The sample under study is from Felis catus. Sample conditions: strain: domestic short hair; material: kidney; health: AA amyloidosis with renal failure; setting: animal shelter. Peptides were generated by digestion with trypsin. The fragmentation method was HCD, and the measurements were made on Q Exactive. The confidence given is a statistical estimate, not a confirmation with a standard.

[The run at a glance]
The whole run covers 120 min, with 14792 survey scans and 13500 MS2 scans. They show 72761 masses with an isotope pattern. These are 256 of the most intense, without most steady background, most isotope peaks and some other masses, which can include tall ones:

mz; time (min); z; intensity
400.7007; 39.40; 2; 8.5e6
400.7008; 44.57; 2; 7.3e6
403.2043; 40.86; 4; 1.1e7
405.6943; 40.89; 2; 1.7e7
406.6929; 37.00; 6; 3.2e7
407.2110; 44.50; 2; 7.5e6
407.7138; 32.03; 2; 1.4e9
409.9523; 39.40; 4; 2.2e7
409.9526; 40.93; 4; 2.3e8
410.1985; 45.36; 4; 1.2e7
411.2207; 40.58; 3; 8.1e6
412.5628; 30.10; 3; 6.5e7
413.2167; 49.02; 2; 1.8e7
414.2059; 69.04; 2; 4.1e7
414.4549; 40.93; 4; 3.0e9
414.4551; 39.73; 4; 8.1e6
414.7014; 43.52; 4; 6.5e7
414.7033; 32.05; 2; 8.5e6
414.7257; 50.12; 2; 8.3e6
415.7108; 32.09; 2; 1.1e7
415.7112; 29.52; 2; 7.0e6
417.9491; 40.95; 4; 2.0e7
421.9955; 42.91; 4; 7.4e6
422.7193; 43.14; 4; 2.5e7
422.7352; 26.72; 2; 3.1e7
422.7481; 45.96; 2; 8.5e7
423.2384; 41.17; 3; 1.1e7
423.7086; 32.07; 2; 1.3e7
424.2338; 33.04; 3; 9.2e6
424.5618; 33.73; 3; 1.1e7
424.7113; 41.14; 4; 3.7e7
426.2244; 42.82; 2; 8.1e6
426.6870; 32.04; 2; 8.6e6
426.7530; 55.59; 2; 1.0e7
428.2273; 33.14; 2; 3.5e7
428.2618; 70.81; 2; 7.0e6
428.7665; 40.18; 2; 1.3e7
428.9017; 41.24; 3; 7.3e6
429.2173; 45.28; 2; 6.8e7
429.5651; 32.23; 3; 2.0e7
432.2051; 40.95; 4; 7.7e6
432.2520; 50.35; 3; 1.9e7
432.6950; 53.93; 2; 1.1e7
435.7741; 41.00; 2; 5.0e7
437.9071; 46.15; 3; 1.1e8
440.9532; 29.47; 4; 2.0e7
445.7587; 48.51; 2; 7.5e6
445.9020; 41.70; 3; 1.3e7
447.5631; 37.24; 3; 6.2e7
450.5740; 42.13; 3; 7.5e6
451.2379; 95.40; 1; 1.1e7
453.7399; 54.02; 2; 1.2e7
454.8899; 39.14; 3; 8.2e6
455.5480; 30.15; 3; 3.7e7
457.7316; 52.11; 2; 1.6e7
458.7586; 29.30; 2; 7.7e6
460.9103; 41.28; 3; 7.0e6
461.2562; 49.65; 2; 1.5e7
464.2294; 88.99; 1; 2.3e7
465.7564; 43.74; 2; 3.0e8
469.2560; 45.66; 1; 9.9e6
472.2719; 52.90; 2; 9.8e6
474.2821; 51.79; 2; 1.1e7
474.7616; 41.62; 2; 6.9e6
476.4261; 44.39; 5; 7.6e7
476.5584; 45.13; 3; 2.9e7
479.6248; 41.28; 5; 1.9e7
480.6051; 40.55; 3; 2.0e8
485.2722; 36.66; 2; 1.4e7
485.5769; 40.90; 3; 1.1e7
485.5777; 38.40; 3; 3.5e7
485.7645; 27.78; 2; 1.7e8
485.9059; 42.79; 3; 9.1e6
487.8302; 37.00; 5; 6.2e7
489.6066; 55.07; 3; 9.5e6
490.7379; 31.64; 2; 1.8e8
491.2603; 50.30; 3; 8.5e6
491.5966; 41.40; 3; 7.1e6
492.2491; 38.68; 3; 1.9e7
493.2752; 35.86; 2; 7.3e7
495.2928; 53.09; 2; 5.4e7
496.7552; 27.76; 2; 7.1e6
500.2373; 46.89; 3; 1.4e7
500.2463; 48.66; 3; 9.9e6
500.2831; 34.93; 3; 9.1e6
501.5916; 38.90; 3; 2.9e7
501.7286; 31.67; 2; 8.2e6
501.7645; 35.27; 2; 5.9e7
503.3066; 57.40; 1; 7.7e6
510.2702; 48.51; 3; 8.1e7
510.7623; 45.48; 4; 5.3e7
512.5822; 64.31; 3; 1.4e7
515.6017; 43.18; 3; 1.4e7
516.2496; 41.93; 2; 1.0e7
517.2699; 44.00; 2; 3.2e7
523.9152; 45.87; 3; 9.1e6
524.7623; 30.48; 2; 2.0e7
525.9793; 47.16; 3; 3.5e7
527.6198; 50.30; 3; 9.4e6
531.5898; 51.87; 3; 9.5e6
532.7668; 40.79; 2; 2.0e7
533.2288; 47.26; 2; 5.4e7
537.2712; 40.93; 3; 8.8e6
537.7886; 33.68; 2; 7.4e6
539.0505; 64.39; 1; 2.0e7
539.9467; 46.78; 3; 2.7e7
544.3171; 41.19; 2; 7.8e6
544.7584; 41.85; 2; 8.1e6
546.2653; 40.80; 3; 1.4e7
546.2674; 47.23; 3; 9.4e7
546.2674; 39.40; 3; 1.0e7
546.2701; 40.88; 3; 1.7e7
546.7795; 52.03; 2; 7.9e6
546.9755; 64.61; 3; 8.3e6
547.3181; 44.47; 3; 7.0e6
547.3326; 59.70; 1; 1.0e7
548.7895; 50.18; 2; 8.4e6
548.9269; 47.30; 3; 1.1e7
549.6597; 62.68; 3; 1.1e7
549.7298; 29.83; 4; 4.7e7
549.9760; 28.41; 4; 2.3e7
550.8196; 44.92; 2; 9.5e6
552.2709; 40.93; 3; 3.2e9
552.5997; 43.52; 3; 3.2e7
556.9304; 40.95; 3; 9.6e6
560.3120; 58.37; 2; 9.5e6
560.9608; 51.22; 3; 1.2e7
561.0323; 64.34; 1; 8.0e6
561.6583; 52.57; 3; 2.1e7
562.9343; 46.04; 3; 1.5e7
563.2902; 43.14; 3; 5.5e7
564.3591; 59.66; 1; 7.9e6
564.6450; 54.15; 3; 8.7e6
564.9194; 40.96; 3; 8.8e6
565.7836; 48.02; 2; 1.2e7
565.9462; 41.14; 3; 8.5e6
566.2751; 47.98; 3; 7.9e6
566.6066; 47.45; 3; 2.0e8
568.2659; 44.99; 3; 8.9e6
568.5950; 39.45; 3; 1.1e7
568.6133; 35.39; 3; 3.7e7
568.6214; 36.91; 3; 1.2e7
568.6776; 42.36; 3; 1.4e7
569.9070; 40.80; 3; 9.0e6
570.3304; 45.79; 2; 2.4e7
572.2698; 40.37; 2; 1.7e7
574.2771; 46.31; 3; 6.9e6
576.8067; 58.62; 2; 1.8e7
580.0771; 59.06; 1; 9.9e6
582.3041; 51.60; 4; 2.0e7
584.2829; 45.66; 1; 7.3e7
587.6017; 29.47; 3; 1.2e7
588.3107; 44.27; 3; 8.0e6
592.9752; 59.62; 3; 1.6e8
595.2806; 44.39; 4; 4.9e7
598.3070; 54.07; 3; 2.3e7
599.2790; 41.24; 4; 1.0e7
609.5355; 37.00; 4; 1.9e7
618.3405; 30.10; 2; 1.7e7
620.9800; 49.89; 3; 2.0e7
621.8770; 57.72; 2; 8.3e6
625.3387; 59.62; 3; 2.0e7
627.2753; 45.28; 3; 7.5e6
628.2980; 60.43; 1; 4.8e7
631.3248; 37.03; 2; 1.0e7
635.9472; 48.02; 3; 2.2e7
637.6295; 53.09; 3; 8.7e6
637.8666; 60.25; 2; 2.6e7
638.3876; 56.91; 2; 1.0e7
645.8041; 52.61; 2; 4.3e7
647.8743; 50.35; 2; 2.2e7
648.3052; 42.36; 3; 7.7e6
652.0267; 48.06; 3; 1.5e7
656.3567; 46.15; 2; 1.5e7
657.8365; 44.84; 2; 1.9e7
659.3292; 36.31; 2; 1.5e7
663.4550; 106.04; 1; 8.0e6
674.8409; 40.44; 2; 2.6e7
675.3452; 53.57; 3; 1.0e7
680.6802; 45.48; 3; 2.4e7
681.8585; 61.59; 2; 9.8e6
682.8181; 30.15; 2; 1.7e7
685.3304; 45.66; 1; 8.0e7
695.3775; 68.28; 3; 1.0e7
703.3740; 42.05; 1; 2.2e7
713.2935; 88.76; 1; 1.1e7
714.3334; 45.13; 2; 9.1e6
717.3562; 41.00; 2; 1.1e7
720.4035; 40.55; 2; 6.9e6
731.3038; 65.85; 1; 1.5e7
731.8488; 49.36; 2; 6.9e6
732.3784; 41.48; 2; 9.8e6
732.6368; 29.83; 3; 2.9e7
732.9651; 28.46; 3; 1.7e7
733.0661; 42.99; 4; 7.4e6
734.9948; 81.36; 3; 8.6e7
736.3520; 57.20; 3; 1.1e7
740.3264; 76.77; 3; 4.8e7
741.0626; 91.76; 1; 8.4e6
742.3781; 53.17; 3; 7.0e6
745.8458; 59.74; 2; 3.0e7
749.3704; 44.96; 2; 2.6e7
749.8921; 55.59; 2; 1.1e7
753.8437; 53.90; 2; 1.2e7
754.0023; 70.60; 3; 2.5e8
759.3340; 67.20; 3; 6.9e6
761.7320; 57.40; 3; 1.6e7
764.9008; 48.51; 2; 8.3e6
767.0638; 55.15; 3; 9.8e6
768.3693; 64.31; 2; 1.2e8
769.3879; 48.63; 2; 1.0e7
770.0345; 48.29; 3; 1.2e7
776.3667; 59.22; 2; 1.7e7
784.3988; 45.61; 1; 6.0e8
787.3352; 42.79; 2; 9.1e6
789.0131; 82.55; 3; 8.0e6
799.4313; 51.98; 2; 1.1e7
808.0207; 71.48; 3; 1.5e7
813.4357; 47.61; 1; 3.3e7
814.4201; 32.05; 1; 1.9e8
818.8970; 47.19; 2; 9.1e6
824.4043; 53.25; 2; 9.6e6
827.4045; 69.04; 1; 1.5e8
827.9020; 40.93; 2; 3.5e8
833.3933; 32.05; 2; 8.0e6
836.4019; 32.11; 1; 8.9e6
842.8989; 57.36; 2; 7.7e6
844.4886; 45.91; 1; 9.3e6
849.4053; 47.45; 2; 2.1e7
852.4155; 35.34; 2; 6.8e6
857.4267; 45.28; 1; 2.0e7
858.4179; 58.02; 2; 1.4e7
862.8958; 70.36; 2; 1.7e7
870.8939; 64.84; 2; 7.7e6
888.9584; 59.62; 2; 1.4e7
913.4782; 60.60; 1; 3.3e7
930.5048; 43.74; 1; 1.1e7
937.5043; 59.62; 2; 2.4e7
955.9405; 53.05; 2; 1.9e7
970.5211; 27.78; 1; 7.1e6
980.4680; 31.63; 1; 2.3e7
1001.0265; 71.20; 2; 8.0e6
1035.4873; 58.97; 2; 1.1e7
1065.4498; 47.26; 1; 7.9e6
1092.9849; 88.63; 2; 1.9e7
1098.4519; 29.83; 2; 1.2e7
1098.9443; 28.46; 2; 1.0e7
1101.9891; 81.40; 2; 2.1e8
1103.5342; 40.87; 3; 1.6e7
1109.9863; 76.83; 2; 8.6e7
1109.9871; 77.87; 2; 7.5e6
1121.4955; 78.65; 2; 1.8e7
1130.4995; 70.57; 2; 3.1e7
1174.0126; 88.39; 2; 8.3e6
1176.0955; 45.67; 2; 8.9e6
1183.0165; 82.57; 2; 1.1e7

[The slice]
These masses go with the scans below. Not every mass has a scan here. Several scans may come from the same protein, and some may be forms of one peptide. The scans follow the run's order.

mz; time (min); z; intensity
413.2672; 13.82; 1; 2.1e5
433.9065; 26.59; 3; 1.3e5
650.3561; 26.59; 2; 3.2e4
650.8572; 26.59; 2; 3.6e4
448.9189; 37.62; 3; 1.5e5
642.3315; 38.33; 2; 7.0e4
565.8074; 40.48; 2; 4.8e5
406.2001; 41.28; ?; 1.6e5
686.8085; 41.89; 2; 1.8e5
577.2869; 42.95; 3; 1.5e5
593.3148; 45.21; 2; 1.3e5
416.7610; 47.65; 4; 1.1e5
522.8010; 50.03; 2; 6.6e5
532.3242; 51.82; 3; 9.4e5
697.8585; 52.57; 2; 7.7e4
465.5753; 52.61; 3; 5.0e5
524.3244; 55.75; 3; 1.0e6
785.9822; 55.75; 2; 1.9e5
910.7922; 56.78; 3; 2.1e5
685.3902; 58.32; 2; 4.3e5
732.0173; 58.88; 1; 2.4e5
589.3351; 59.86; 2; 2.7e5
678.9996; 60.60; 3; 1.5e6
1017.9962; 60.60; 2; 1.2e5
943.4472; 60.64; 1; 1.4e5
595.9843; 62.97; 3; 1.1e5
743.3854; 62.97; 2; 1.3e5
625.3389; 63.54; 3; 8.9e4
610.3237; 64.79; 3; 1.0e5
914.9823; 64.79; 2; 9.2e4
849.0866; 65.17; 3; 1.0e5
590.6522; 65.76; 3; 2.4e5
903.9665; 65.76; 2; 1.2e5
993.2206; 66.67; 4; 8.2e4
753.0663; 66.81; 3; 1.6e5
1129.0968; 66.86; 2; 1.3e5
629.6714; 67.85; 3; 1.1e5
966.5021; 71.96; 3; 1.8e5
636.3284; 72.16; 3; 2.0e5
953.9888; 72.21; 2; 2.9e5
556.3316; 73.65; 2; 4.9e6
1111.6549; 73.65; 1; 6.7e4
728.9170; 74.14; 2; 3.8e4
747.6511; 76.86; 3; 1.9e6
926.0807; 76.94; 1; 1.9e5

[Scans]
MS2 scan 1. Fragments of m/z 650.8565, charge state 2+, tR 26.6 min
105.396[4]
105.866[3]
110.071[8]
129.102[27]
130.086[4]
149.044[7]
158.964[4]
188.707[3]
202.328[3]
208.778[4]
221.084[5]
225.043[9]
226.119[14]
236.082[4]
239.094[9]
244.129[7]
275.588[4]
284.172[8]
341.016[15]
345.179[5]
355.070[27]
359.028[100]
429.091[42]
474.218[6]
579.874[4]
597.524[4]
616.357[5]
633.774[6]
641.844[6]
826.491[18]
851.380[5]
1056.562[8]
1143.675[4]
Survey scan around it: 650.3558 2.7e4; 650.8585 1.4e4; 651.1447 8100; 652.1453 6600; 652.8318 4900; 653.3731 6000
Possible sequences:
1. DKTEPIKGFHK as its M+1 isotope - high
Peak labels:
284.17: y(2)
616.36: y(5)
826.49: y(7)
244.13: b(2)
345.18: b(3)
474.22: b(4)
129.10: y(1)-H2O
130.09: y(1)-NH3
226.12: b(2)-H2O
641.84: prec-NH3++
110.07: imm H

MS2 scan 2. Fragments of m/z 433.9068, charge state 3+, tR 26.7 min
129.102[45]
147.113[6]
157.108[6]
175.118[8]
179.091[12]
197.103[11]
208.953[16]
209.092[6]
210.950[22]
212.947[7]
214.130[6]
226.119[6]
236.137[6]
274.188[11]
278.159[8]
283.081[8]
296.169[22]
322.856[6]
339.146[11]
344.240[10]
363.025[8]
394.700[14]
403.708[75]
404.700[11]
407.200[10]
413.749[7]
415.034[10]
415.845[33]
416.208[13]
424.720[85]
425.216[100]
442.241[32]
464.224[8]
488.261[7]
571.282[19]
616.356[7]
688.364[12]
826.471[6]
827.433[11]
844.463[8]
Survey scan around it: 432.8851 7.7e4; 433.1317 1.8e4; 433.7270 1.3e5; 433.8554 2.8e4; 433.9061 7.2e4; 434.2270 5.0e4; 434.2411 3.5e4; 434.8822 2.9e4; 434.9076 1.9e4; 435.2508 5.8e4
Possible sequences:
1. DKTEPIKGFHK - fairly high
Peak labels:
147.11: y(1)
488.26: y(4)
616.36: y(5)
413.75: y(7)++
129.10: y(1)-H2O
226.12: b(2)-H2O

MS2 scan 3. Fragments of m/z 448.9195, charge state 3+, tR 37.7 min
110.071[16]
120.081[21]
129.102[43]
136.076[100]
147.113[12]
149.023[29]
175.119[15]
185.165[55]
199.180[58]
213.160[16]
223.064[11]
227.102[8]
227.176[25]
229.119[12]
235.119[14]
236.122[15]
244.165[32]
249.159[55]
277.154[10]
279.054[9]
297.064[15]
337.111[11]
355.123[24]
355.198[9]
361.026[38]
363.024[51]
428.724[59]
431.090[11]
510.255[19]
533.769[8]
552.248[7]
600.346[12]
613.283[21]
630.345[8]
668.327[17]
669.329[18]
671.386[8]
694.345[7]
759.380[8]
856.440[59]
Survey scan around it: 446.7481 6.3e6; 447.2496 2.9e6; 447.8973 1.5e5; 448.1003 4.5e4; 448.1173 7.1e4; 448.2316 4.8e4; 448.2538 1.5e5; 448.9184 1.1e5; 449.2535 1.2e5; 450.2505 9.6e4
Possible sequences:
1. VLLYPEKEEPK - high
Peak labels:
147.11: y(1)
244.17: y(2)
630.35: y(5)
856.44: y(7)
428.72: y(7)++
510.26: y(8)++
213.16: b(2)
129.10: y(1)-H2O
355.20: y(3)-H2O
185.17: a(2)
613.28: internal PEKEE
136.08: imm Y

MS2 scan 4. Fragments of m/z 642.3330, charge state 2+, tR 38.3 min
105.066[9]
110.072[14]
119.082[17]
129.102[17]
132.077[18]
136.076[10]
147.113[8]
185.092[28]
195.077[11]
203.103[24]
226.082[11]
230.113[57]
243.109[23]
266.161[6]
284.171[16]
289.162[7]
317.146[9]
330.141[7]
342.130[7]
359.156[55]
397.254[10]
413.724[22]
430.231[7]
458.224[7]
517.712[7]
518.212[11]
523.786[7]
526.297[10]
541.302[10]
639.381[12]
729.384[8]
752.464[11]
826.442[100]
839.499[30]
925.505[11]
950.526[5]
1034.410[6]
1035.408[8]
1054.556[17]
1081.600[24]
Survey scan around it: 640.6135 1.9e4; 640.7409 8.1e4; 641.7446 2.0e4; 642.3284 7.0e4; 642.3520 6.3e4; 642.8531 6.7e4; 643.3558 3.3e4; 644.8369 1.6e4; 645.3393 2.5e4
Possible sequences:
1. TQEVPPLTENR - high
Peak labels:
289.16: y(2)
729.38: y(6)
826.44: y(7)
413.72: y(7)++
925.51: y(8)
1054.56: y(9)
230.11: b(2)
359.16: b(3)
458.22: b(4)
342.13: b(3)-NH3
430.23: a(4)

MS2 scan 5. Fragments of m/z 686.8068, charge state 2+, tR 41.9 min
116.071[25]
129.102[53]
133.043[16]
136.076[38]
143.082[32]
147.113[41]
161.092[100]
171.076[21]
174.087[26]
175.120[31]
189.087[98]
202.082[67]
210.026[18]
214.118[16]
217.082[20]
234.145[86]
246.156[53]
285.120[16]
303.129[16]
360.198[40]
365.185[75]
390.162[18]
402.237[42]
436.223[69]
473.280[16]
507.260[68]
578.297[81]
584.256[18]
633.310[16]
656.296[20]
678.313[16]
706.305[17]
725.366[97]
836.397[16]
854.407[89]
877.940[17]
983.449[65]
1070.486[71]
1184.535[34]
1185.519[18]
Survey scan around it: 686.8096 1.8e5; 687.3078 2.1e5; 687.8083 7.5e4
Possible sequences:
1. TSNSEEFAAAMSK - high
Peak labels:
147.11: y(1)
234.15: y(2)
365.19: y(3)
436.22: y(4)
507.26: y(5)
578.30: y(6)
725.37: y(7)
854.41: y(8)
983.45: y(9)
1070.49: y(10)
1184.54: y(11)
189.09: b(2)
303.13: b(3)
390.16: b(4)
129.10: y(1)-H2O
836.40: y(8)-H2O
584.26: y(11)-NH3++
171.08: b(2)-H2O
285.12: b(3)-H2O
161.09: a(2)
143.08: internal AA
174.09: internal SN-CO
202.08: internal SN
214.12: internal AAA
217.08: internal SE

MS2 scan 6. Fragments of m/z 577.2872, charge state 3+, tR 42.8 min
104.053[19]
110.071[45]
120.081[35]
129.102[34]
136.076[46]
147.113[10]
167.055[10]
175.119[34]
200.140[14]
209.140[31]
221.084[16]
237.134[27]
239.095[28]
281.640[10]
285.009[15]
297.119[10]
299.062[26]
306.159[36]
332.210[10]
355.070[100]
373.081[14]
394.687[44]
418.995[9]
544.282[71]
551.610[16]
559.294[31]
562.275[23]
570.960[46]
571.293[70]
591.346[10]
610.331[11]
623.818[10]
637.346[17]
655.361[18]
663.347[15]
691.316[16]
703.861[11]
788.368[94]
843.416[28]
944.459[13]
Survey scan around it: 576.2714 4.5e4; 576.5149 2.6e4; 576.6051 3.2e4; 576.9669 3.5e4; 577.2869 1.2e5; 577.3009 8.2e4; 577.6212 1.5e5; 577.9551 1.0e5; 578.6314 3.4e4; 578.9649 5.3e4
Possible sequences:
1. HVIFGTMGVPEHSYR - high
Peak labels:
175.12: y(1)
562.28: y(4)
281.64: y(4)++
691.32: y(5)
788.37: y(6)
394.69: y(6)++
944.46: y(8)
237.13: b(2)
655.36: b(6)
843.42: b(8)
332.21: b(3)-H2O
637.35: b(6)-H2O
209.14: a(2)
104.05: imm M
110.07: imm H
120.08: imm F
136.08: imm Y

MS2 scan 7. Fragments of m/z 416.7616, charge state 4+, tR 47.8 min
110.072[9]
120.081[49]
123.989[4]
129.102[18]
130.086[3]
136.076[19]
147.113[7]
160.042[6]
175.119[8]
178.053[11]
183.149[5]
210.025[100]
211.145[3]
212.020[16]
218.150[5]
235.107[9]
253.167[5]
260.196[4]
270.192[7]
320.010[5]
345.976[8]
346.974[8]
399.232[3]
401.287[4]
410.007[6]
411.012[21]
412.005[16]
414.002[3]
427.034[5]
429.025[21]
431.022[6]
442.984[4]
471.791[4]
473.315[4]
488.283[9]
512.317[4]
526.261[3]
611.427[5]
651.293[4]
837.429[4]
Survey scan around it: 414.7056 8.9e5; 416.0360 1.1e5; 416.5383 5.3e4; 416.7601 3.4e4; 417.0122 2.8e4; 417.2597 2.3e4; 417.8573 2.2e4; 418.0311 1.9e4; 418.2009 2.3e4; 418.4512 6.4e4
Possible sequences:
1. LRLEPLKLNVGGNIK - fairly high
Peak labels:
147.11: y(1)
260.20: y(2)
488.28: y(5)
471.79: y(9)++
270.19: b(2)
512.32: b(4)
129.10: y(1)-H2O
130.09: y(1)-NH3
399.23: y(8)-NH3++
253.17: b(2)-NH3
473.32: b(8)-H2O++

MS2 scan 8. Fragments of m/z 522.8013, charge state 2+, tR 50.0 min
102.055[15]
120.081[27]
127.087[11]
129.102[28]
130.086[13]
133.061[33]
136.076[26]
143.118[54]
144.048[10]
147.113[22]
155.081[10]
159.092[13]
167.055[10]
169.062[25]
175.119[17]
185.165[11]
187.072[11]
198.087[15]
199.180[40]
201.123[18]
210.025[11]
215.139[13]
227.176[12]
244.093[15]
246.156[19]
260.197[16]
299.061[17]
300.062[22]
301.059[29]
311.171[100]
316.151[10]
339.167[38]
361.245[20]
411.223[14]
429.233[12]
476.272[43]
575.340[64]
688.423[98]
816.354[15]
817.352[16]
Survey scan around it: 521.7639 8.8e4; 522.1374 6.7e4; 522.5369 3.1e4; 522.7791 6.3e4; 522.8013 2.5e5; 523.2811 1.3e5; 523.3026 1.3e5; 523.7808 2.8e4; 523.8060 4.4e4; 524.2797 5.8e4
Possible sequences:
1. EGGILVDTLK - high
Peak labels:
147.11: y(1)
260.20: y(2)
361.25: y(3)
476.27: y(4)
575.34: y(5)
688.42: y(6)
187.07: b(2)
244.09: b(3)
129.10: y(1)-H2O
130.09: y(1)-NH3
169.06: b(2)-H2O
339.17: b(4)-H2O
102.06: a(1)
316.15: internal VDT
429.23: internal LVDT

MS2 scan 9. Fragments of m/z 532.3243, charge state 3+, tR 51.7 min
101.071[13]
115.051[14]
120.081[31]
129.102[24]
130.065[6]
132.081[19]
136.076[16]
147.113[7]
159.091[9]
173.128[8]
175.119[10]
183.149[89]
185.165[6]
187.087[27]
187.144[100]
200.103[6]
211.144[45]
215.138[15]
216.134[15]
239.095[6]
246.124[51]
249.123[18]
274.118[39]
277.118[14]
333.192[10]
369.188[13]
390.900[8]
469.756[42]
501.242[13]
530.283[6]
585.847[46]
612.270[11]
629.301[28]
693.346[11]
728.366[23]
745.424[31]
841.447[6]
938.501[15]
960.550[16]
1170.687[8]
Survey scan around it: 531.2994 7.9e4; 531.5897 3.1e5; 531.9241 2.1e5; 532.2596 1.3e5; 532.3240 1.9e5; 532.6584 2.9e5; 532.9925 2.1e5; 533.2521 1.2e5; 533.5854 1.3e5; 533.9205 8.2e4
Possible sequences:
1. TIPIPISKPPVFTGK - fairly high
Peak labels:
147.11: y(1)
745.42: y(7)
960.55: y(9)
1170.69: y(11)
585.85: y(11)++
215.14: b(2)
129.10: y(1)-H2O
187.14: a(2)
120.08: imm F

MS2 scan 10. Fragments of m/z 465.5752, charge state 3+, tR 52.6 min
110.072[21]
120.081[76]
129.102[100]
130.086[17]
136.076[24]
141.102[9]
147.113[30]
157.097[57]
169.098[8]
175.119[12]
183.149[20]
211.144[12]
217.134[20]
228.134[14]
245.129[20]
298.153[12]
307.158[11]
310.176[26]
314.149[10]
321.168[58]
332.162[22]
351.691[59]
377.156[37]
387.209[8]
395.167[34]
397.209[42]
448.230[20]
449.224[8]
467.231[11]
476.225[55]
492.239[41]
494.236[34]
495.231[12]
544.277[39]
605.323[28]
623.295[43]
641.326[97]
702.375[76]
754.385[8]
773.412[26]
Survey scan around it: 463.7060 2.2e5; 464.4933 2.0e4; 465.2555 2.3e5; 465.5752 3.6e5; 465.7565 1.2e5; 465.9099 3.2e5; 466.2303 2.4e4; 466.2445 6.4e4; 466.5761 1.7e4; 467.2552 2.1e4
Possible sequences:
1. EQHVFLPFSYK - high
Peak labels:
147.11: y(1)
310.18: y(2)
397.21: y(3)
544.28: y(4)
641.33: y(5)
321.17: y(5)++
395.17: b(3)
494.24: b(4)
754.39: b(6)
129.10: y(1)-H2O
130.09: y(1)-NH3
377.16: b(3)-H2O
476.23: b(4)-H2O
623.30: b(5)-H2O
183.15: internal LP-CO
211.14: internal LP
217.13: internal PF-CO
245.13: internal PF
314.15: internal PFS-H2O
332.16: internal PFS
110.07: imm H
120.08: imm F
136.08: imm Y

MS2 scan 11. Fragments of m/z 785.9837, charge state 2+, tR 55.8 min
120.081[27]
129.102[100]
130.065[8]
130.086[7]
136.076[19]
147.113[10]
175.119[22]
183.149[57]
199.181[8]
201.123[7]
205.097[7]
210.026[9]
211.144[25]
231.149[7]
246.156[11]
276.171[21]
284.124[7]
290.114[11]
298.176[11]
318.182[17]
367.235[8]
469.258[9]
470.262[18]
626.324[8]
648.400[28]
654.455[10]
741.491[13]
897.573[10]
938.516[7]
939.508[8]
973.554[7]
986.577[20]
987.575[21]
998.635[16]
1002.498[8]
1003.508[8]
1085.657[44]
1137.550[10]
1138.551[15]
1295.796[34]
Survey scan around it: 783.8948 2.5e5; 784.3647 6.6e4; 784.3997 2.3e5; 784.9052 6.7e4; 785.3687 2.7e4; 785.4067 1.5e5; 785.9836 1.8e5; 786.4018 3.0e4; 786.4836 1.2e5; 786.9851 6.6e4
Possible sequences:
1. FKPISTGVSPLALIK - high
Peak labels:
147.11: y(1)
654.46: y(6)
741.49: y(7)
897.57: y(9)
1085.66: y(11)
1295.80: y(13)
648.40: y(13)++
276.17: b(2)
129.10: y(1)-H2O
130.09: y(1)-NH3
298.18: internal PIS
120.08: imm F

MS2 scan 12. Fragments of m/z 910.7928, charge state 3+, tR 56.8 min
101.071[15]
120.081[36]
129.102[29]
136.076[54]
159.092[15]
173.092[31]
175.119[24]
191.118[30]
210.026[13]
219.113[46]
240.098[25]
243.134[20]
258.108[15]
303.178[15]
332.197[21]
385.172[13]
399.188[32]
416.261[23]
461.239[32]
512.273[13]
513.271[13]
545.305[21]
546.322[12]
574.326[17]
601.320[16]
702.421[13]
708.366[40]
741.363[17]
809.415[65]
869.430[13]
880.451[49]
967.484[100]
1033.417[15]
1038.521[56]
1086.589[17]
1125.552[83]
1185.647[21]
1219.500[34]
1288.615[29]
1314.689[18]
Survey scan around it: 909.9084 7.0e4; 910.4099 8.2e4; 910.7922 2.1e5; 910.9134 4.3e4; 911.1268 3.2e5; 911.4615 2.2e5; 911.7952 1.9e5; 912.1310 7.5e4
Possible sequences:
1. FALELKPTGEVEQYSASATYELQR - high
Peak labels:
175.12: y(1)
303.18: y(2)
416.26: y(3)
545.31: y(4)
708.37: y(5)
809.42: y(6)
880.45: y(7)
967.48: y(8)
1038.52: y(9)
1125.55: y(10)
1288.62: y(11)
219.11: b(2)
332.20: b(3)
461.24: b(4)
574.33: b(5)
702.42: b(6)
1086.59: b(10)
1185.65: b(11)
1314.69: b(12)
191.12: a(2)
173.09: internal AT
240.10: internal EQ-H2O
243.13: internal LE
258.11: internal EQ
385.17: internal PTGE
101.07: imm Q
120.08: imm F
136.08: imm Y

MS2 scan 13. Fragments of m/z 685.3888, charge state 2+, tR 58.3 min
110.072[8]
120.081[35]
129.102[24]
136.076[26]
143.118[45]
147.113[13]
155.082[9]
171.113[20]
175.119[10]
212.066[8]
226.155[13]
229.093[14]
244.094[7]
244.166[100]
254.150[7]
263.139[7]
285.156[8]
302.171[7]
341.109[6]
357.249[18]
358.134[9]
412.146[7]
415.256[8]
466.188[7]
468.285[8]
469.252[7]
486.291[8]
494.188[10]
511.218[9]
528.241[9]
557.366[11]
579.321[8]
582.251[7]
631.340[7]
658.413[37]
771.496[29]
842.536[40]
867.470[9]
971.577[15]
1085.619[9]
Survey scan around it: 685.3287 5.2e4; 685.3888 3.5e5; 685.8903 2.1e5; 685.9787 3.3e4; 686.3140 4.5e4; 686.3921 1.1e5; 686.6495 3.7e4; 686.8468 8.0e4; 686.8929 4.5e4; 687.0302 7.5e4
Possible sequences:
1. GLNNEAITSLLPK - high
Peak labels:
147.11: y(1)
244.17: y(2)
357.25: y(3)
557.37: y(5)
658.41: y(6)
771.50: y(7)
842.54: y(8)
971.58: y(9)
486.29: y(9)++
1085.62: y(10)
171.11: b(2)
285.16: b(3)
528.24: b(5)
129.10: y(1)-H2O
226.16: y(2)-H2O
511.22: b(5)-NH3
582.25: b(6)-NH3
143.12: a(2)
229.09: internal NN
244.09: internal NE
302.17: internal ITS
358.13: internal NNE
415.26: internal ITSL

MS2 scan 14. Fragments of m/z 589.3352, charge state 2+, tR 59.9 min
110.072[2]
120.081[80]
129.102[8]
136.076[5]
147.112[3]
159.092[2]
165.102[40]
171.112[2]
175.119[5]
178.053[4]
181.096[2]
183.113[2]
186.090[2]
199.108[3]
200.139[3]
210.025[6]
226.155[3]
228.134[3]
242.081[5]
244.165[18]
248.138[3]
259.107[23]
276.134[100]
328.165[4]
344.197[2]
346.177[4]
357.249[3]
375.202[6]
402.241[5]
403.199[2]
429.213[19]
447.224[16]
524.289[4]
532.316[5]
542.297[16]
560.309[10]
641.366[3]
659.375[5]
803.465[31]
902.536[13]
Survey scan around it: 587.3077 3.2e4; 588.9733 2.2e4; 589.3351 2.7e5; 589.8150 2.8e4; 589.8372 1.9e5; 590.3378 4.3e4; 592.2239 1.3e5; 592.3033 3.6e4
Possible sequences:
1. FQVPTFTIPK - high
Peak labels:
147.11: y(1)
244.17: y(2)
357.25: y(3)
803.47: y(7)
402.24: y(7)++
902.54: y(8)
276.13: b(2)
375.20: b(3)
129.10: y(1)-H2O
226.16: y(2)-H2O
259.11: b(2)-NH3
248.14: a(2)
171.11: internal PT-CO
181.10: internal PT-H2O
199.11: internal PT
200.14: internal QV-CO
228.13: internal QV
328.17: internal PTF-H2O
346.18: internal PTF
447.22: internal PTFT
560.31: internal PTFTI
120.08: imm F

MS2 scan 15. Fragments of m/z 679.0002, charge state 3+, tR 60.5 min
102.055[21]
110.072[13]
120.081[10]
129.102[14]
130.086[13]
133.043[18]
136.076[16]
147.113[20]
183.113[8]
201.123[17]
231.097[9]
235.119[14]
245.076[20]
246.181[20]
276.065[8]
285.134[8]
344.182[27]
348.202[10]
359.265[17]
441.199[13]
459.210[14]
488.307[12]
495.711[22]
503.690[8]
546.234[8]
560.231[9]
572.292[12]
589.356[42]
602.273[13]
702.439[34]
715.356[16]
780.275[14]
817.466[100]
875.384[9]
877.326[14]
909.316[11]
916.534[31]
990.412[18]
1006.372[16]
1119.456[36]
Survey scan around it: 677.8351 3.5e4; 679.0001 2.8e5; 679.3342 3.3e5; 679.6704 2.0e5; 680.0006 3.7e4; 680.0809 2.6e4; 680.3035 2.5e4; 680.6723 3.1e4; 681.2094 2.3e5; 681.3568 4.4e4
Possible sequences:
1. IPHFGYC(cam)DEVDLTELVK - high
Peak labels:
147.11: y(1)
246.18: y(2)
359.27: y(3)
488.31: y(4)
589.36: y(5)
702.44: y(6)
817.47: y(7)
916.53: y(8)
348.20: b(3)
715.36: b(6)
875.38: b(7)
990.41: b(8)
495.71: b(8)++
1119.46: b(9)
560.23: b(9)++
129.10: y(1)-H2O
130.09: y(1)-NH3
572.29: y(10)-NH3++
231.10: internal TE
235.12: internal PH
245.08: internal DE
276.07: internal C(cam)D
285.13: internal HF
344.18: internal LTE
459.21: internal DLTE
602.27: internal PHFGY
102.06: imm E
110.07: imm H
120.08: imm F
133.04: imm C(cam)
136.08: imm Y

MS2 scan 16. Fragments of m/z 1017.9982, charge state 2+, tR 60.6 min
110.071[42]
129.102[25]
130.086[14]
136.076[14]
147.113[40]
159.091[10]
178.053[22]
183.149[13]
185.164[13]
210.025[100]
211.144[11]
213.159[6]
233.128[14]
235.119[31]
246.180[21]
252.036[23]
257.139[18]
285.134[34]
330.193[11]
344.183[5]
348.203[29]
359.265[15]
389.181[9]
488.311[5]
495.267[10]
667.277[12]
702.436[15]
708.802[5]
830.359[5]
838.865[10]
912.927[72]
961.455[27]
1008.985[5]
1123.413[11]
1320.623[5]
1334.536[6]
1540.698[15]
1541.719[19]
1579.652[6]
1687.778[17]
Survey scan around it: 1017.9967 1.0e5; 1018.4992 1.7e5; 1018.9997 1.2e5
Same neutral mass as scan 15, at another charge and at about the same time. Shared peaks include scan 15's b(3), y(1), y(2), y(3), y(4) and y(6).
Possible sequences:
1. IPHFGYC(cam)DEVDLTELVK - high
Peak labels:
147.11: y(1)
246.18: y(2)
359.27: y(3)
488.31: y(4)
702.44: y(6)
1320.62: y(11)
1540.70: y(13)
1687.78: y(14)
912.93: y(15)++
961.46: y(16)++
211.14: b(2)
348.20: b(3)
495.27: b(4)
667.28: b(11)++
838.87: b(14)++
129.10: y(1)-H2O
130.09: y(1)-NH3
330.19: b(3)-H2O
183.15: a(2)
1008.99: prec-H2O++
185.16: internal LV-CO
213.16: internal LV
235.12: internal PH
257.14: internal HF-CO
285.13: internal HF
344.18: internal LTE
110.07: imm H
136.08: imm Y

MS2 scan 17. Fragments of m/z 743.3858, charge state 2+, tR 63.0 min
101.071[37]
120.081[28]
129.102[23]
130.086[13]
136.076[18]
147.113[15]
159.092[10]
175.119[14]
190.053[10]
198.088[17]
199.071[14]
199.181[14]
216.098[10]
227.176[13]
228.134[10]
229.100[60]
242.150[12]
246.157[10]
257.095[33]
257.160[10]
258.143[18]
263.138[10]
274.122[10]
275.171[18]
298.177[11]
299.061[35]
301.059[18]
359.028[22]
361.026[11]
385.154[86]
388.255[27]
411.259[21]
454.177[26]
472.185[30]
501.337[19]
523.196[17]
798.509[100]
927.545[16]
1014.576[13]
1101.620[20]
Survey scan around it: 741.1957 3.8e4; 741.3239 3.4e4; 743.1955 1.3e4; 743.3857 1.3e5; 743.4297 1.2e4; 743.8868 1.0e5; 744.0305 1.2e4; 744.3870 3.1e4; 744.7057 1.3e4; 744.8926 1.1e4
Possible sequences:
1. C(pyrocam)IQSSEPSLLIQK - medium
Peak labels:
147.11: y(1)
275.17: y(2)
388.26: y(3)
501.34: y(4)
798.51: y(7)
927.55: y(8)
1014.58: y(9)
1101.62: y(10)
257.10: b(2)
385.15: b(3)
472.19: b(4)
129.10: y(1)-H2O
130.09: y(1)-NH3
257.16: y(2)-H2O
258.14: y(2)-NH3
454.18: b(4)-H2O
229.10: a(2)
198.09: internal QS-H2O
199.18: internal LL-CO
216.10: internal QS
227.18: internal LL
242.15: internal IQ
298.18: internal PSL
411.26: internal PSLL
101.07: imm Q

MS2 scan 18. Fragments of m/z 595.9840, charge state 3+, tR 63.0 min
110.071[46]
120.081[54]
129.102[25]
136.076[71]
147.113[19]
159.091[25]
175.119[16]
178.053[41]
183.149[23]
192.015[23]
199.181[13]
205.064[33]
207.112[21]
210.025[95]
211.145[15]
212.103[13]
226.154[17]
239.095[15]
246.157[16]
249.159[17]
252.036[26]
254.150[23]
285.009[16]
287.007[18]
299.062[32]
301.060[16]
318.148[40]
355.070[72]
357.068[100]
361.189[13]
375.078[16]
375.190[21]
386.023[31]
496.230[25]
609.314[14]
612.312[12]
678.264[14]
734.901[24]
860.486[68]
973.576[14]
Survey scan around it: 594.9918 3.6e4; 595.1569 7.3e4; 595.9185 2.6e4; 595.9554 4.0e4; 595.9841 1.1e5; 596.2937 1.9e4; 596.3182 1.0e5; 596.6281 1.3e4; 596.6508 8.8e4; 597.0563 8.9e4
Possible sequences:
1. M(ox)GLPNFHIPENLFLK - fairly high
Peak labels:
147.11: y(1)
860.49: y(7)
973.58: y(8)
734.90: y(12)++
205.06: b(2)
318.15: b(3)
129.10: y(1)-H2O
254.15: b(3)-CH4SO
612.31: b(6)-CH4SO
496.23: internal PNFH
609.31: internal PNFHI
110.07: imm H
120.08: imm F

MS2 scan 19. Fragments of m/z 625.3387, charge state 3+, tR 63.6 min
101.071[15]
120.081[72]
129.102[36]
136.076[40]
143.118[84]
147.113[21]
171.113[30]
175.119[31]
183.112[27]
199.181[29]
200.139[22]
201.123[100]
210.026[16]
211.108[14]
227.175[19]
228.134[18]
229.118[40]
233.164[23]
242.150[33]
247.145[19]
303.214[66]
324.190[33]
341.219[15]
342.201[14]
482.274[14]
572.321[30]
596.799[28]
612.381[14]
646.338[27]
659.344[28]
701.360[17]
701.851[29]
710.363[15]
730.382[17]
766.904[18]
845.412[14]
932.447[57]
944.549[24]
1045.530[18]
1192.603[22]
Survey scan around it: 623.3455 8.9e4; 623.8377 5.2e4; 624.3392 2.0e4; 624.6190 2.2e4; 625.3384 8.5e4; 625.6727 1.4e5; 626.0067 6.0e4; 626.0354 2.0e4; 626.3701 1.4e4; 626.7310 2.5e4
Possible sequences:
1. EVLLQVFLSDASPGDKR - high
Peak labels:
175.12: y(1)
303.21: y(2)
572.32: y(5)
659.34: y(6)
730.38: y(7)
845.41: y(8)
932.45: y(9)
1045.53: y(10)
1192.60: y(11)
596.80: y(11)++
646.34: y(12)++
710.36: y(13)++
766.90: y(14)++
229.12: b(2)
342.20: b(3)
701.36: y(13)-H2O++
701.85: y(13)-NH3++
211.11: b(2)-H2O
324.19: b(3)-H2O
201.12: a(2)
199.18: internal LL-CO
200.14: internal QV-CO
227.18: internal LL
228.13: internal QV
242.15: internal LQ
247.15: internal VF
341.22: internal LQV
101.07: imm Q
120.08: imm F

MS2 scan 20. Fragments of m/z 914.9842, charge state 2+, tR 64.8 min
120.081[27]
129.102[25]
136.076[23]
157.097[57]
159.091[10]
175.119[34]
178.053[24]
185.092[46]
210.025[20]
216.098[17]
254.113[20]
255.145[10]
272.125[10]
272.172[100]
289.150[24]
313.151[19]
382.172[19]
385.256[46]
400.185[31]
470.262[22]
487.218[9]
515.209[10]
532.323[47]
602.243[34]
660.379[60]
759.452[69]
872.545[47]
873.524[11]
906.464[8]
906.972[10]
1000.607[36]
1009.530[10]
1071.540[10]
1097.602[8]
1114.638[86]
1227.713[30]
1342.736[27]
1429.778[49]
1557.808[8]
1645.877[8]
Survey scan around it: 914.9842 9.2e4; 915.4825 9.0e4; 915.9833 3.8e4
Possible sequences:
1. SPSQSDINQIVQFLPR - high
Peak labels:
175.12: y(1)
272.17: y(2)
385.26: y(3)
532.32: y(4)
660.38: y(5)
759.45: y(6)
872.55: y(7)
1000.61: y(8)
1114.64: y(9)
1227.71: y(10)
1342.74: y(11)
1429.78: y(12)
185.09: b(2)
272.13: b(3)
400.19: b(4)
487.22: b(5)
602.24: b(6)
1557.81: b(14)
255.15: y(2)-NH3
1097.60: y(9)-NH3
254.11: b(3)-H2O
382.17: b(4)-H2O
157.10: a(2)
906.46: prec-NH3++
216.10: internal SQ
313.15: internal PSQ
515.21: internal PSQSD
120.08: imm F
906.97: prec-NH3++ isotope

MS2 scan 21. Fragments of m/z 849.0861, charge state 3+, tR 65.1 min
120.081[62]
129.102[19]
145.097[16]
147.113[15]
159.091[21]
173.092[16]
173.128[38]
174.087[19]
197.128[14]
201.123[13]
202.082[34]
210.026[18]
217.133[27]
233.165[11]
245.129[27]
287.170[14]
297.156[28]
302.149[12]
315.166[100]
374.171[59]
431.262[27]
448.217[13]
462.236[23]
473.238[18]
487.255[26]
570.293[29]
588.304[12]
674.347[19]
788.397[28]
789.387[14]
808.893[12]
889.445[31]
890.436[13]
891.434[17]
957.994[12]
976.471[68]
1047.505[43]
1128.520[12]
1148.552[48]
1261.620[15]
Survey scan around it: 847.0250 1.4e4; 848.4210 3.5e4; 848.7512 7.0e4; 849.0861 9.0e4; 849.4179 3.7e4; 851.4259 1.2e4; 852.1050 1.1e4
Possible sequences:
1. NSLFFTAQPFEITASTNNEGNLK as its M+2 isotope - high
Peak labels:
147.11: y(1)
431.26: y(4)
674.35: y(6)
788.40: y(7)
889.45: y(8)
976.47: y(9)
1047.51: y(10)
1148.55: y(11)
202.08: b(2)
315.17: b(3)
462.24: b(4)
129.10: y(1)-H2O
808.89: y(15)-H2O++
297.16: b(3)-H2O
891.43: b(8)-H2O
174.09: a(2)
287.17: a(3)
145.10: internal TA-CO
173.09: internal TA
173.13: internal SL-CO
201.12: internal SL
217.13: internal PF-CO
245.13: internal PF
374.17: internal PFE
448.22: internal FTAQ
487.26: internal PFEI
588.30: internal PFEIT
120.08: imm F

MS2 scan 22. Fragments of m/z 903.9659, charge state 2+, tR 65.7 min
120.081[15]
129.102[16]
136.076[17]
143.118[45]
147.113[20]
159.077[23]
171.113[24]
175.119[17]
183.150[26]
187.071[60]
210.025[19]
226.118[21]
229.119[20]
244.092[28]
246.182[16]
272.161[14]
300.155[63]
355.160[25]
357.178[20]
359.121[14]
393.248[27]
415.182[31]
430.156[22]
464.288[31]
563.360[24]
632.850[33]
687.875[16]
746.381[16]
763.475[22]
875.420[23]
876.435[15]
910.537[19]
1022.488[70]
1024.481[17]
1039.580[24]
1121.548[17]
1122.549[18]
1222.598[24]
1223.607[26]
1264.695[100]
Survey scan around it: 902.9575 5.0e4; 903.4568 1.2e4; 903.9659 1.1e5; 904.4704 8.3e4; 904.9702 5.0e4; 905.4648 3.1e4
Possible sequences:
1. DAIDQPQEFTVVAFVK - high
Peak labels:
147.11: y(1)
246.18: y(2)
393.25: y(3)
464.29: y(4)
563.36: y(5)
763.48: y(7)
910.54: y(8)
1039.58: y(9)
1264.70: y(11)
632.85: y(11)++
187.07: b(2)
300.16: b(3)
415.18: b(4)
129.10: y(1)-H2O
687.88: y(12)-H2O++
159.08: a(2)
272.16: a(3)
143.12: internal VA-CO
171.11: internal VA
226.12: internal QP
229.12: internal ID
244.09: internal DQ
355.16: internal PQE
357.18: internal IDQ
120.08: imm F

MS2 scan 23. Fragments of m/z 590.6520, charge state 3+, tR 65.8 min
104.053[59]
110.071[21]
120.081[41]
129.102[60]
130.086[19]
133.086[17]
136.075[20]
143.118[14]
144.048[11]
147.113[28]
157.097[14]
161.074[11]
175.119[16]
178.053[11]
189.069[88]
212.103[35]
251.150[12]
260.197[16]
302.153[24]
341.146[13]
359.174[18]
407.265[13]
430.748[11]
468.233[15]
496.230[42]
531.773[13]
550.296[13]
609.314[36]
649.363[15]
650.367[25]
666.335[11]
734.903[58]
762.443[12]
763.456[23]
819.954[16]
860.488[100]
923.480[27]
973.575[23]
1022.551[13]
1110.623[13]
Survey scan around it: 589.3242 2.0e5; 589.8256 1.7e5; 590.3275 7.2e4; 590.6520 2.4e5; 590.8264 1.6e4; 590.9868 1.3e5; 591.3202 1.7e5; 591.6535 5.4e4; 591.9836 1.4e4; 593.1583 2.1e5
Relative to scan 18, the neutral mass is about 16.00 Da lighter. Recurring here: that scan's y(1), y(7), y(8) and y(12)++. Moved by the same mass: that scan's b(2) to 189.07, b(3) to 302.15.
Possible sequences:
1. MGLPNFHIPENLFLK - high
Peak labels:
147.11: y(1)
260.20: y(2)
407.27: y(3)
860.49: y(7)
430.75: y(7)++
973.58: y(8)
1110.62: y(9)
734.90: y(12)++
819.95: y(14)++
189.07: b(2)
302.15: b(3)
129.10: y(1)-H2O
130.09: y(1)-NH3
161.07: a(2)
212.10: internal PN
251.15: internal HI
341.15: internal PEN
359.17: internal PNF
496.23: internal PNFH
609.31: internal PNFHI
104.05: imm M
110.07: imm H
120.08: imm F

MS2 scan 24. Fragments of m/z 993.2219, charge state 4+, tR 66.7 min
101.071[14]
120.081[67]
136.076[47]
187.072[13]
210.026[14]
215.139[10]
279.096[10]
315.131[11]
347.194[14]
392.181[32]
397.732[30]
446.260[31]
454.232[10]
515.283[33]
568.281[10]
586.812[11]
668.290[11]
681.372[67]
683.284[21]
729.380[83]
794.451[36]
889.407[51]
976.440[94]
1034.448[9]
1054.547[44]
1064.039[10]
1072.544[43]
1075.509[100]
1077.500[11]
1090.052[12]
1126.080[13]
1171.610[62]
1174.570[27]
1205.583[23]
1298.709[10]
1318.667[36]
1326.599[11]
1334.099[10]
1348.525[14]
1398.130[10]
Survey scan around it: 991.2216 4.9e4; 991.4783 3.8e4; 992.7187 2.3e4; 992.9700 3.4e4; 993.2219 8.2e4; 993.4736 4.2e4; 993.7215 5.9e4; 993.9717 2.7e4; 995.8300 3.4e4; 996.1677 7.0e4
Possible sequences:
1. HGYPLIIYDVFPDAC(cam)KEFQDAGEQVVSC(cam)PADVAEK as its M+2 isotope - fairly high
Peak labels:
347.19: y(3)
446.26: y(4)
729.38: y(7)
889.41: y(8)
976.44: y(9)
1075.51: y(10)
1174.57: y(11)
568.28: b(5)
681.37: b(6)
794.45: b(7)
397.73: b(7)++
1072.54: b(9)
1171.61: b(10)
1318.67: b(11)
1054.55: b(9)-H2O
187.07: internal DA
279.10: internal YD
315.13: internal QDA
392.18: internal IYD
454.23: internal PADVA
101.07: imm Q
120.08: imm F
136.08: imm Y

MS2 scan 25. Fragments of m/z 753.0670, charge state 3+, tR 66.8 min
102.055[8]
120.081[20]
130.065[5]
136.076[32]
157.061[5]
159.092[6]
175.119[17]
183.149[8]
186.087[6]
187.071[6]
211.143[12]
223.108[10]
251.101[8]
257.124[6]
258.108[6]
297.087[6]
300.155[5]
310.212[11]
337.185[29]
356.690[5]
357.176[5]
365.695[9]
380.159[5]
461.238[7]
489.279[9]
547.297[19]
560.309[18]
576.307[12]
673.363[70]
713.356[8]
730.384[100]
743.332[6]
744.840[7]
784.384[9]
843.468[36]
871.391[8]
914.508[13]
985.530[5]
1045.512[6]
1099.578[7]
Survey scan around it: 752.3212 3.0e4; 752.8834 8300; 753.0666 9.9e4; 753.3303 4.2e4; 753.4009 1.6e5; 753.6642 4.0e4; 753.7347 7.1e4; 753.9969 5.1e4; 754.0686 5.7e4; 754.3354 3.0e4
Possible sequences:
1. YSPLVLENELNAALGPSGASVR - high
Peak labels:
175.12: y(1)
489.28: y(5)
576.31: y(6)
673.36: y(7)
337.19: y(7)++
730.38: y(8)
365.70: y(8)++
843.47: y(9)
914.51: y(10)
985.53: y(11)
1099.58: y(12)
251.10: b(2)
461.24: b(4)
560.31: b(5)
1045.51: b(9)
713.36: y(8)-NH3
356.69: y(8)-H2O++
357.18: y(8)-NH3++
784.38: y(16)-NH3++
223.11: a(2)
183.15: internal PL-CO
186.09: internal NA
211.14: internal PL
257.12: internal NAA
310.21: internal PLV
102.06: imm E
136.08: imm Y

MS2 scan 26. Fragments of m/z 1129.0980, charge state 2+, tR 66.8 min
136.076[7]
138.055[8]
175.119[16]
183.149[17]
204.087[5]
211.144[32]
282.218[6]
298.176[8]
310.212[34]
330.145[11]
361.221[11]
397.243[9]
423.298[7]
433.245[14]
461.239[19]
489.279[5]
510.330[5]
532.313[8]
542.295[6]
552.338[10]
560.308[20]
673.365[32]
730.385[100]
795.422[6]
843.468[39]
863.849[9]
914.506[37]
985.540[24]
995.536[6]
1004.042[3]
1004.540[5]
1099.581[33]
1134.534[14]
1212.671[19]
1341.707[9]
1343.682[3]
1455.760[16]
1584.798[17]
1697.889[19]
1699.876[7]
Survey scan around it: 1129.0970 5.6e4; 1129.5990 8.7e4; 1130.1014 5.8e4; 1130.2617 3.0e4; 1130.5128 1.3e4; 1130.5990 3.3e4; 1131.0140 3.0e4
The same neutral mass as scan 25, in a different charge state and at about the same time. The peaks in common include that scan's y(1), y(5), y(7), y(8), y(9), y(10), y(11) and y(12).
Possible sequences:
1. YSPLVLENELNAALGPSGASVR - high
Peak labels:
175.12: y(1)
361.22: y(3)
489.28: y(5)
673.37: y(7)
730.39: y(8)
843.47: y(9)
914.51: y(10)
985.54: y(11)
1099.58: y(12)
1212.67: y(13)
1341.71: y(14)
1455.76: y(15)
1697.89: y(17)
1004.04: y(20)++
461.24: b(4)
560.31: b(5)
1343.68: b(12)
995.54: y(20)-NH3++
330.15: b(3)-H2O
542.30: b(5)-H2O
433.25: a(4)
532.31: a(5)
183.15: internal PL-CO
211.14: internal PL
298.18: internal SPL
310.21: internal PLV
397.24: internal SPLV
423.30: internal PLVL
552.34: internal PLVLE
136.08: imm Y
1004.54: y(20)++ isotope

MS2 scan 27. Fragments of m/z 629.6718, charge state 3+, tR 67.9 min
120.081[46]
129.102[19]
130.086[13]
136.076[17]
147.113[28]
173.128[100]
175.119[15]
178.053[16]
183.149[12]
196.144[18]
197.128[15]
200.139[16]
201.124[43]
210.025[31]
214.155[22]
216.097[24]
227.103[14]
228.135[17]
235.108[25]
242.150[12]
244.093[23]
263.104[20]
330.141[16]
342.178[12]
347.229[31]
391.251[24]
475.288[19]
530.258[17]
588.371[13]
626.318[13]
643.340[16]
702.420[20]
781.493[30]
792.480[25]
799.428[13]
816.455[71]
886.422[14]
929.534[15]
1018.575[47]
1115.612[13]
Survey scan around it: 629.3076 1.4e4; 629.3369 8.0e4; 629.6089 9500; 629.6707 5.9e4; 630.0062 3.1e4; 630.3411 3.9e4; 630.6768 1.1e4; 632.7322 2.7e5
Possible sequences:
1. SLSQNIQDALNNLQSIK as its M+1 isotope - high
Peak labels:
147.11: y(1)
347.23: y(3)
475.29: y(4)
588.37: y(5)
702.42: y(6)
816.46: y(7)
929.53: y(8)
1115.61: y(10)
201.12: b(2)
530.26: b(5)
643.34: b(6)
886.42: b(8)
129.10: y(1)-H2O
130.09: y(1)-NH3
799.43: y(7)-NH3
626.32: b(6)-NH3
173.13: a(2)
200.14: internal NI-CO
214.16: internal IQ-CO
216.10: internal SQ
228.14: internal NI
242.15: internal IQ
244.09: internal QD
330.14: internal SQN
342.18: internal LNN

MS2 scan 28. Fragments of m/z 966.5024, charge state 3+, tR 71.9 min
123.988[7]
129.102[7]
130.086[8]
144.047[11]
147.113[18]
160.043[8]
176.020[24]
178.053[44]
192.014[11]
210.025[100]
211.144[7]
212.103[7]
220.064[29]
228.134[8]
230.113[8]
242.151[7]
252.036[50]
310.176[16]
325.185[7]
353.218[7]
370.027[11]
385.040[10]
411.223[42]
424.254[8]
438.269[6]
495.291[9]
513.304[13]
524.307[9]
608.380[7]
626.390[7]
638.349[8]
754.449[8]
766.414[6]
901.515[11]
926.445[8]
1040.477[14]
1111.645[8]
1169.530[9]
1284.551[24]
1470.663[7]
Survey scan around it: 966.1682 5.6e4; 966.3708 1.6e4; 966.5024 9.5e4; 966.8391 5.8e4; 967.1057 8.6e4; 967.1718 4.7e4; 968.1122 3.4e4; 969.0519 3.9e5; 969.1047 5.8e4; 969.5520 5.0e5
Possible sequences: unidentified

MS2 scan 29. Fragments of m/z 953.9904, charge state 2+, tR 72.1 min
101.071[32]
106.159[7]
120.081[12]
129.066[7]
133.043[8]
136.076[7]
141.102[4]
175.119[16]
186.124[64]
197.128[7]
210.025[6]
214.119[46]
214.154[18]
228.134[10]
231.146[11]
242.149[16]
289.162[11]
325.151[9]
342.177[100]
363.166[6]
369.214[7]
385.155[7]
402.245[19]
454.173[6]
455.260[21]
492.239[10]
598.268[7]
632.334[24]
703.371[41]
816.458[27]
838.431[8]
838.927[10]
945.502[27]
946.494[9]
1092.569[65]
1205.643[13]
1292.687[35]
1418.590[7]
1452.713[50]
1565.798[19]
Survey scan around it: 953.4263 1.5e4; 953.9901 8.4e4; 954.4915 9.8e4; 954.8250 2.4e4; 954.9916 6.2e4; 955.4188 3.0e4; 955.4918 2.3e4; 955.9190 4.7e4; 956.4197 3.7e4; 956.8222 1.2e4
Possible sequences:
1. NVQIC(cam)SIFEIATELNR - high
Peak labels:
175.12: y(1)
289.16: y(2)
402.25: y(3)
632.33: y(5)
703.37: y(6)
816.46: y(7)
945.50: y(8)
1092.57: y(9)
1205.64: y(10)
1292.69: y(11)
1452.71: y(12)
1565.80: y(13)
214.12: b(2)
342.18: b(3)
455.26: b(4)
838.43: y(14)-H2O++
325.15: b(3)-NH3
598.27: b(5)-NH3
186.12: a(2)
214.15: internal QI-CO
228.13: internal VQ
242.15: internal QI
101.07: imm Q
120.08: imm F
133.04: imm C(cam)
838.93: y(14)-H2O++ isotope

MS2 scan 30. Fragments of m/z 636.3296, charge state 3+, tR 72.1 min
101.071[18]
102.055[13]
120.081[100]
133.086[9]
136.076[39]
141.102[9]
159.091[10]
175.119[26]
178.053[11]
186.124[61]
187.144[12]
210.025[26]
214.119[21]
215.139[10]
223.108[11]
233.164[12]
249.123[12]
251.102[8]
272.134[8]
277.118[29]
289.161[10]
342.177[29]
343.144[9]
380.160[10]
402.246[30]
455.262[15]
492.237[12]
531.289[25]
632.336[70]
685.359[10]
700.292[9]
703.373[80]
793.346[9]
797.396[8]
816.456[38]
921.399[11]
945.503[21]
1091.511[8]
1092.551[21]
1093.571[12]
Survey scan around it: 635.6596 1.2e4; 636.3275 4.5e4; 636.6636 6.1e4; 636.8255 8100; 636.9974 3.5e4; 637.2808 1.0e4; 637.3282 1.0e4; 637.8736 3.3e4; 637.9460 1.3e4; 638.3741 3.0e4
Same neutral mass as scan 29, at another charge and at about the same time. The peaks in common include that scan's b(4), y(1), y(2), y(3), y(5), y(6), y(7) and y(8).
Possible sequences:
1. NVQIC(cam)SIFEIATELNR - high
Peak labels:
175.12: y(1)
289.16: y(2)
402.25: y(3)
531.29: y(4)
632.34: y(5)
703.37: y(6)
816.46: y(7)
945.50: y(8)
214.12: b(2)
342.18: b(3)
455.26: b(4)
1091.51: b(9)
272.13: y(2)-NH3
685.36: y(6)-H2O
797.40: b(7)-H2O
186.12: a(2)
249.12: internal FE-CO
277.12: internal FE
101.07: imm Q
102.06: imm E
120.08: imm F

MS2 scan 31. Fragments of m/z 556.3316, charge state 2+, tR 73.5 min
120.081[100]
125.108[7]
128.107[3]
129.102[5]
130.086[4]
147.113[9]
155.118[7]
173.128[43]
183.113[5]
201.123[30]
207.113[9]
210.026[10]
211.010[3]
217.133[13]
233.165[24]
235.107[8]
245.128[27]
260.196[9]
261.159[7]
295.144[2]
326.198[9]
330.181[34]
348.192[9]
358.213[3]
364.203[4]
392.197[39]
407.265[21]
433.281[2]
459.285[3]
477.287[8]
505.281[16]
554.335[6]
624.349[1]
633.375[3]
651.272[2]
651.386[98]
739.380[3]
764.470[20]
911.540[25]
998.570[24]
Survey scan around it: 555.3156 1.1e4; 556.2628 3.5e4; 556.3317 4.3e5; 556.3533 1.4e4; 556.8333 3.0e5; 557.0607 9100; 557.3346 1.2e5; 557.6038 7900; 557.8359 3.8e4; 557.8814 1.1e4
Possible sequences:
1. LSFLPFFLK - high
Peak labels:
147.11: y(1)
260.20: y(2)
407.27: y(3)
554.34: y(4)
651.39: y(5)
326.20: y(5)++
764.47: y(6)
911.54: y(7)
998.57: y(8)
201.12: b(2)
348.19: b(3)
129.10: y(1)-H2O
130.09: y(1)-NH3
183.11: b(2)-H2O
330.18: b(3)-H2O
173.13: a(2)
207.11: internal SF-CO
217.13: internal PF-CO
233.17: internal FL-CO
235.11: internal SF
245.13: internal PF
261.16: internal FL
295.14: internal FF
358.21: internal FLP
392.20: internal PFF
505.28: internal FLPF
120.08: imm F

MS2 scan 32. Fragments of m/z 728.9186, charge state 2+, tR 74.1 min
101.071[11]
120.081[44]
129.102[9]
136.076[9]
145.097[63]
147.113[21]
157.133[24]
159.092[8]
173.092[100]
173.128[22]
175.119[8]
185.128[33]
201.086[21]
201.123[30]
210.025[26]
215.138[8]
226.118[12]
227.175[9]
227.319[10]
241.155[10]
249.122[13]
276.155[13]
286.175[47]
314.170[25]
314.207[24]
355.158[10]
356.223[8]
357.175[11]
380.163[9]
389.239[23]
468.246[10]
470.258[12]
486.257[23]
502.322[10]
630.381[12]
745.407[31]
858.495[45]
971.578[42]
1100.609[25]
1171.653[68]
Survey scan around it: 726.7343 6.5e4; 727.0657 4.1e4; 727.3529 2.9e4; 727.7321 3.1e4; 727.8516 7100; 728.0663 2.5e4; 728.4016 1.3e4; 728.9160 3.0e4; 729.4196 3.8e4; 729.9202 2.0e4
Possible sequences:
1. TAIAEIIDQIIEK - high
Peak labels:
147.11: y(1)
276.16: y(2)
389.24: y(3)
502.32: y(4)
630.38: y(5)
745.41: y(6)
858.50: y(7)
971.58: y(8)
1100.61: y(9)
1171.65: y(10)
173.09: b(2)
286.18: b(3)
486.26: b(5)
129.10: y(1)-H2O
468.25: b(5)-H2O
145.10: a(2)
157.13: internal AI-CO
185.13: internal AI
201.09: internal AE
227.18: internal II
314.17: internal IAE
357.18: internal IDQ
470.26: internal IIDQ
101.07: imm Q

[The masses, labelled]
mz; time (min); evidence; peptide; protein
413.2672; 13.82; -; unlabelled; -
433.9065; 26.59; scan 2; DKTEPIKGFHK; DBT
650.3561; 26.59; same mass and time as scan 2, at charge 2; DKTEPIKGFHK; DBT
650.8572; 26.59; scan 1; DKTEPIKGFHK as its M+1 isotope; DBT
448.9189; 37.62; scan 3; VLLYPEKEEPK; APOB
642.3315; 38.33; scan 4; TQEVPPLTENR; APOB
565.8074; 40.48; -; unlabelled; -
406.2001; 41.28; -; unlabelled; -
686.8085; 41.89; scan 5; TSNSEEFAAAMSK; APOB
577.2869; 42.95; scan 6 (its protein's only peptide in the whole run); HVIFGTMGVPEHSYR; THY1 (rests on one peptide)
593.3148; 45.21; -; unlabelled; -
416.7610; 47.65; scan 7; LRLEPLKLNVGGNIK; APOB
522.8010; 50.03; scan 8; EGGILVDTLK; APOB
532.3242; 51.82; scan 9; TIPIPISKPPVFTGK; DBT
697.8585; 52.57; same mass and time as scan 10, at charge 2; EQHVFLPFSYK; APOB
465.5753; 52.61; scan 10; EQHVFLPFSYK; APOB
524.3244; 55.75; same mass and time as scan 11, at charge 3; FKPISTGVSPLALIK; APOB
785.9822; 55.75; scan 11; FKPISTGVSPLALIK; APOB
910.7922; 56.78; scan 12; FALELKPTGEVEQYSASATYELQR; APOB
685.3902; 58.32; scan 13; GLNNEAITSLLPK; APOB
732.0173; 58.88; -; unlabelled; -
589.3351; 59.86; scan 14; FQVPTFTIPK; APOB
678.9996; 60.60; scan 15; IPHFGYC(cam)DEVDLTELVK; DBT
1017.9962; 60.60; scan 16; IPHFGYC(cam)DEVDLTELVK; DBT
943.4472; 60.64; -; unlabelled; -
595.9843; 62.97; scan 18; M(ox)GLPNFHIPENLFLK; APOB
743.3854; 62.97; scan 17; C(pyrocam)IQSSEPSLLIQK (uncertain); APOB, if the peptide is right
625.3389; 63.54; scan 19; EVLLQVFLSDASPGDKR; APOB
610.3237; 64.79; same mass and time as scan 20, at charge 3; SPSQSDINQIVQFLPR; APOB
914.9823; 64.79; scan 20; SPSQSDINQIVQFLPR; APOB
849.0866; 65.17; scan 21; NSLFFTAQPFEITASTNNEGNLK as its M+2 isotope; APOB
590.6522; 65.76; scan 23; MGLPNFHIPENLFLK; APOB
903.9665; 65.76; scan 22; DAIDQPQEFTVVAFVK; APOB
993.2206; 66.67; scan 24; HGYPLIIYDVFPDAC(cam)KEFQDAGEQVVSC(cam)PADVAEK as its M+2 isotope; HIBADH
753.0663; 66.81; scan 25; YSPLVLENELNAALGPSGASVR; APOB
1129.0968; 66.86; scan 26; YSPLVLENELNAALGPSGASVR; APOB
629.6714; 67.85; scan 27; SLSQNIQDALNNLQSIK as its M+1 isotope; APOB
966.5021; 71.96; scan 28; unlabelled; -
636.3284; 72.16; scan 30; NVQIC(cam)SIFEIATELNR; DBT
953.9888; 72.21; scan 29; NVQIC(cam)SIFEIATELNR; DBT
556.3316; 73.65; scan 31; LSFLPFFLK; DBT
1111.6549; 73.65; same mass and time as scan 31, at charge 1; LSFLPFFLK; DBT
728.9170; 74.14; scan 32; TAIAEIIDQIIEK; APOB
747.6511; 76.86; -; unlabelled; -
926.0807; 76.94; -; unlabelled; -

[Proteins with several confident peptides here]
- Scans 1, 2, 9, 15, 16, 29, 30 and 31: 5 peptides of Dihydrolipoamide acetyltransferase component of pyruvate dehydrogenase complex (DBT, A0ABI7YYP4). These scans cover residues 243-268, 280-296, 312-320 and 368-383 of its 489 residues.
- Scans 3, 4, 5, 7, 8, 10, 11, 12, 13, 14, 18, 19, 20, 21, 22, 23, 25, 26, 27 and 32: 18 peptides of Vitellogenin domain-containing protein (APOB, A0ABI7X5H2). These scans cover residues 111-123, 136-146, 210-224, 258-268, 352-364, 537-553, 563-578, 945-955, 996-1029, 1261-1275, 1330-1339, 1657-1678, 1809-1823, 2039-2054, 2191-2203, 3030-3052 and 4155-4171 of its 4441 residues. Scan 17 may belong here too.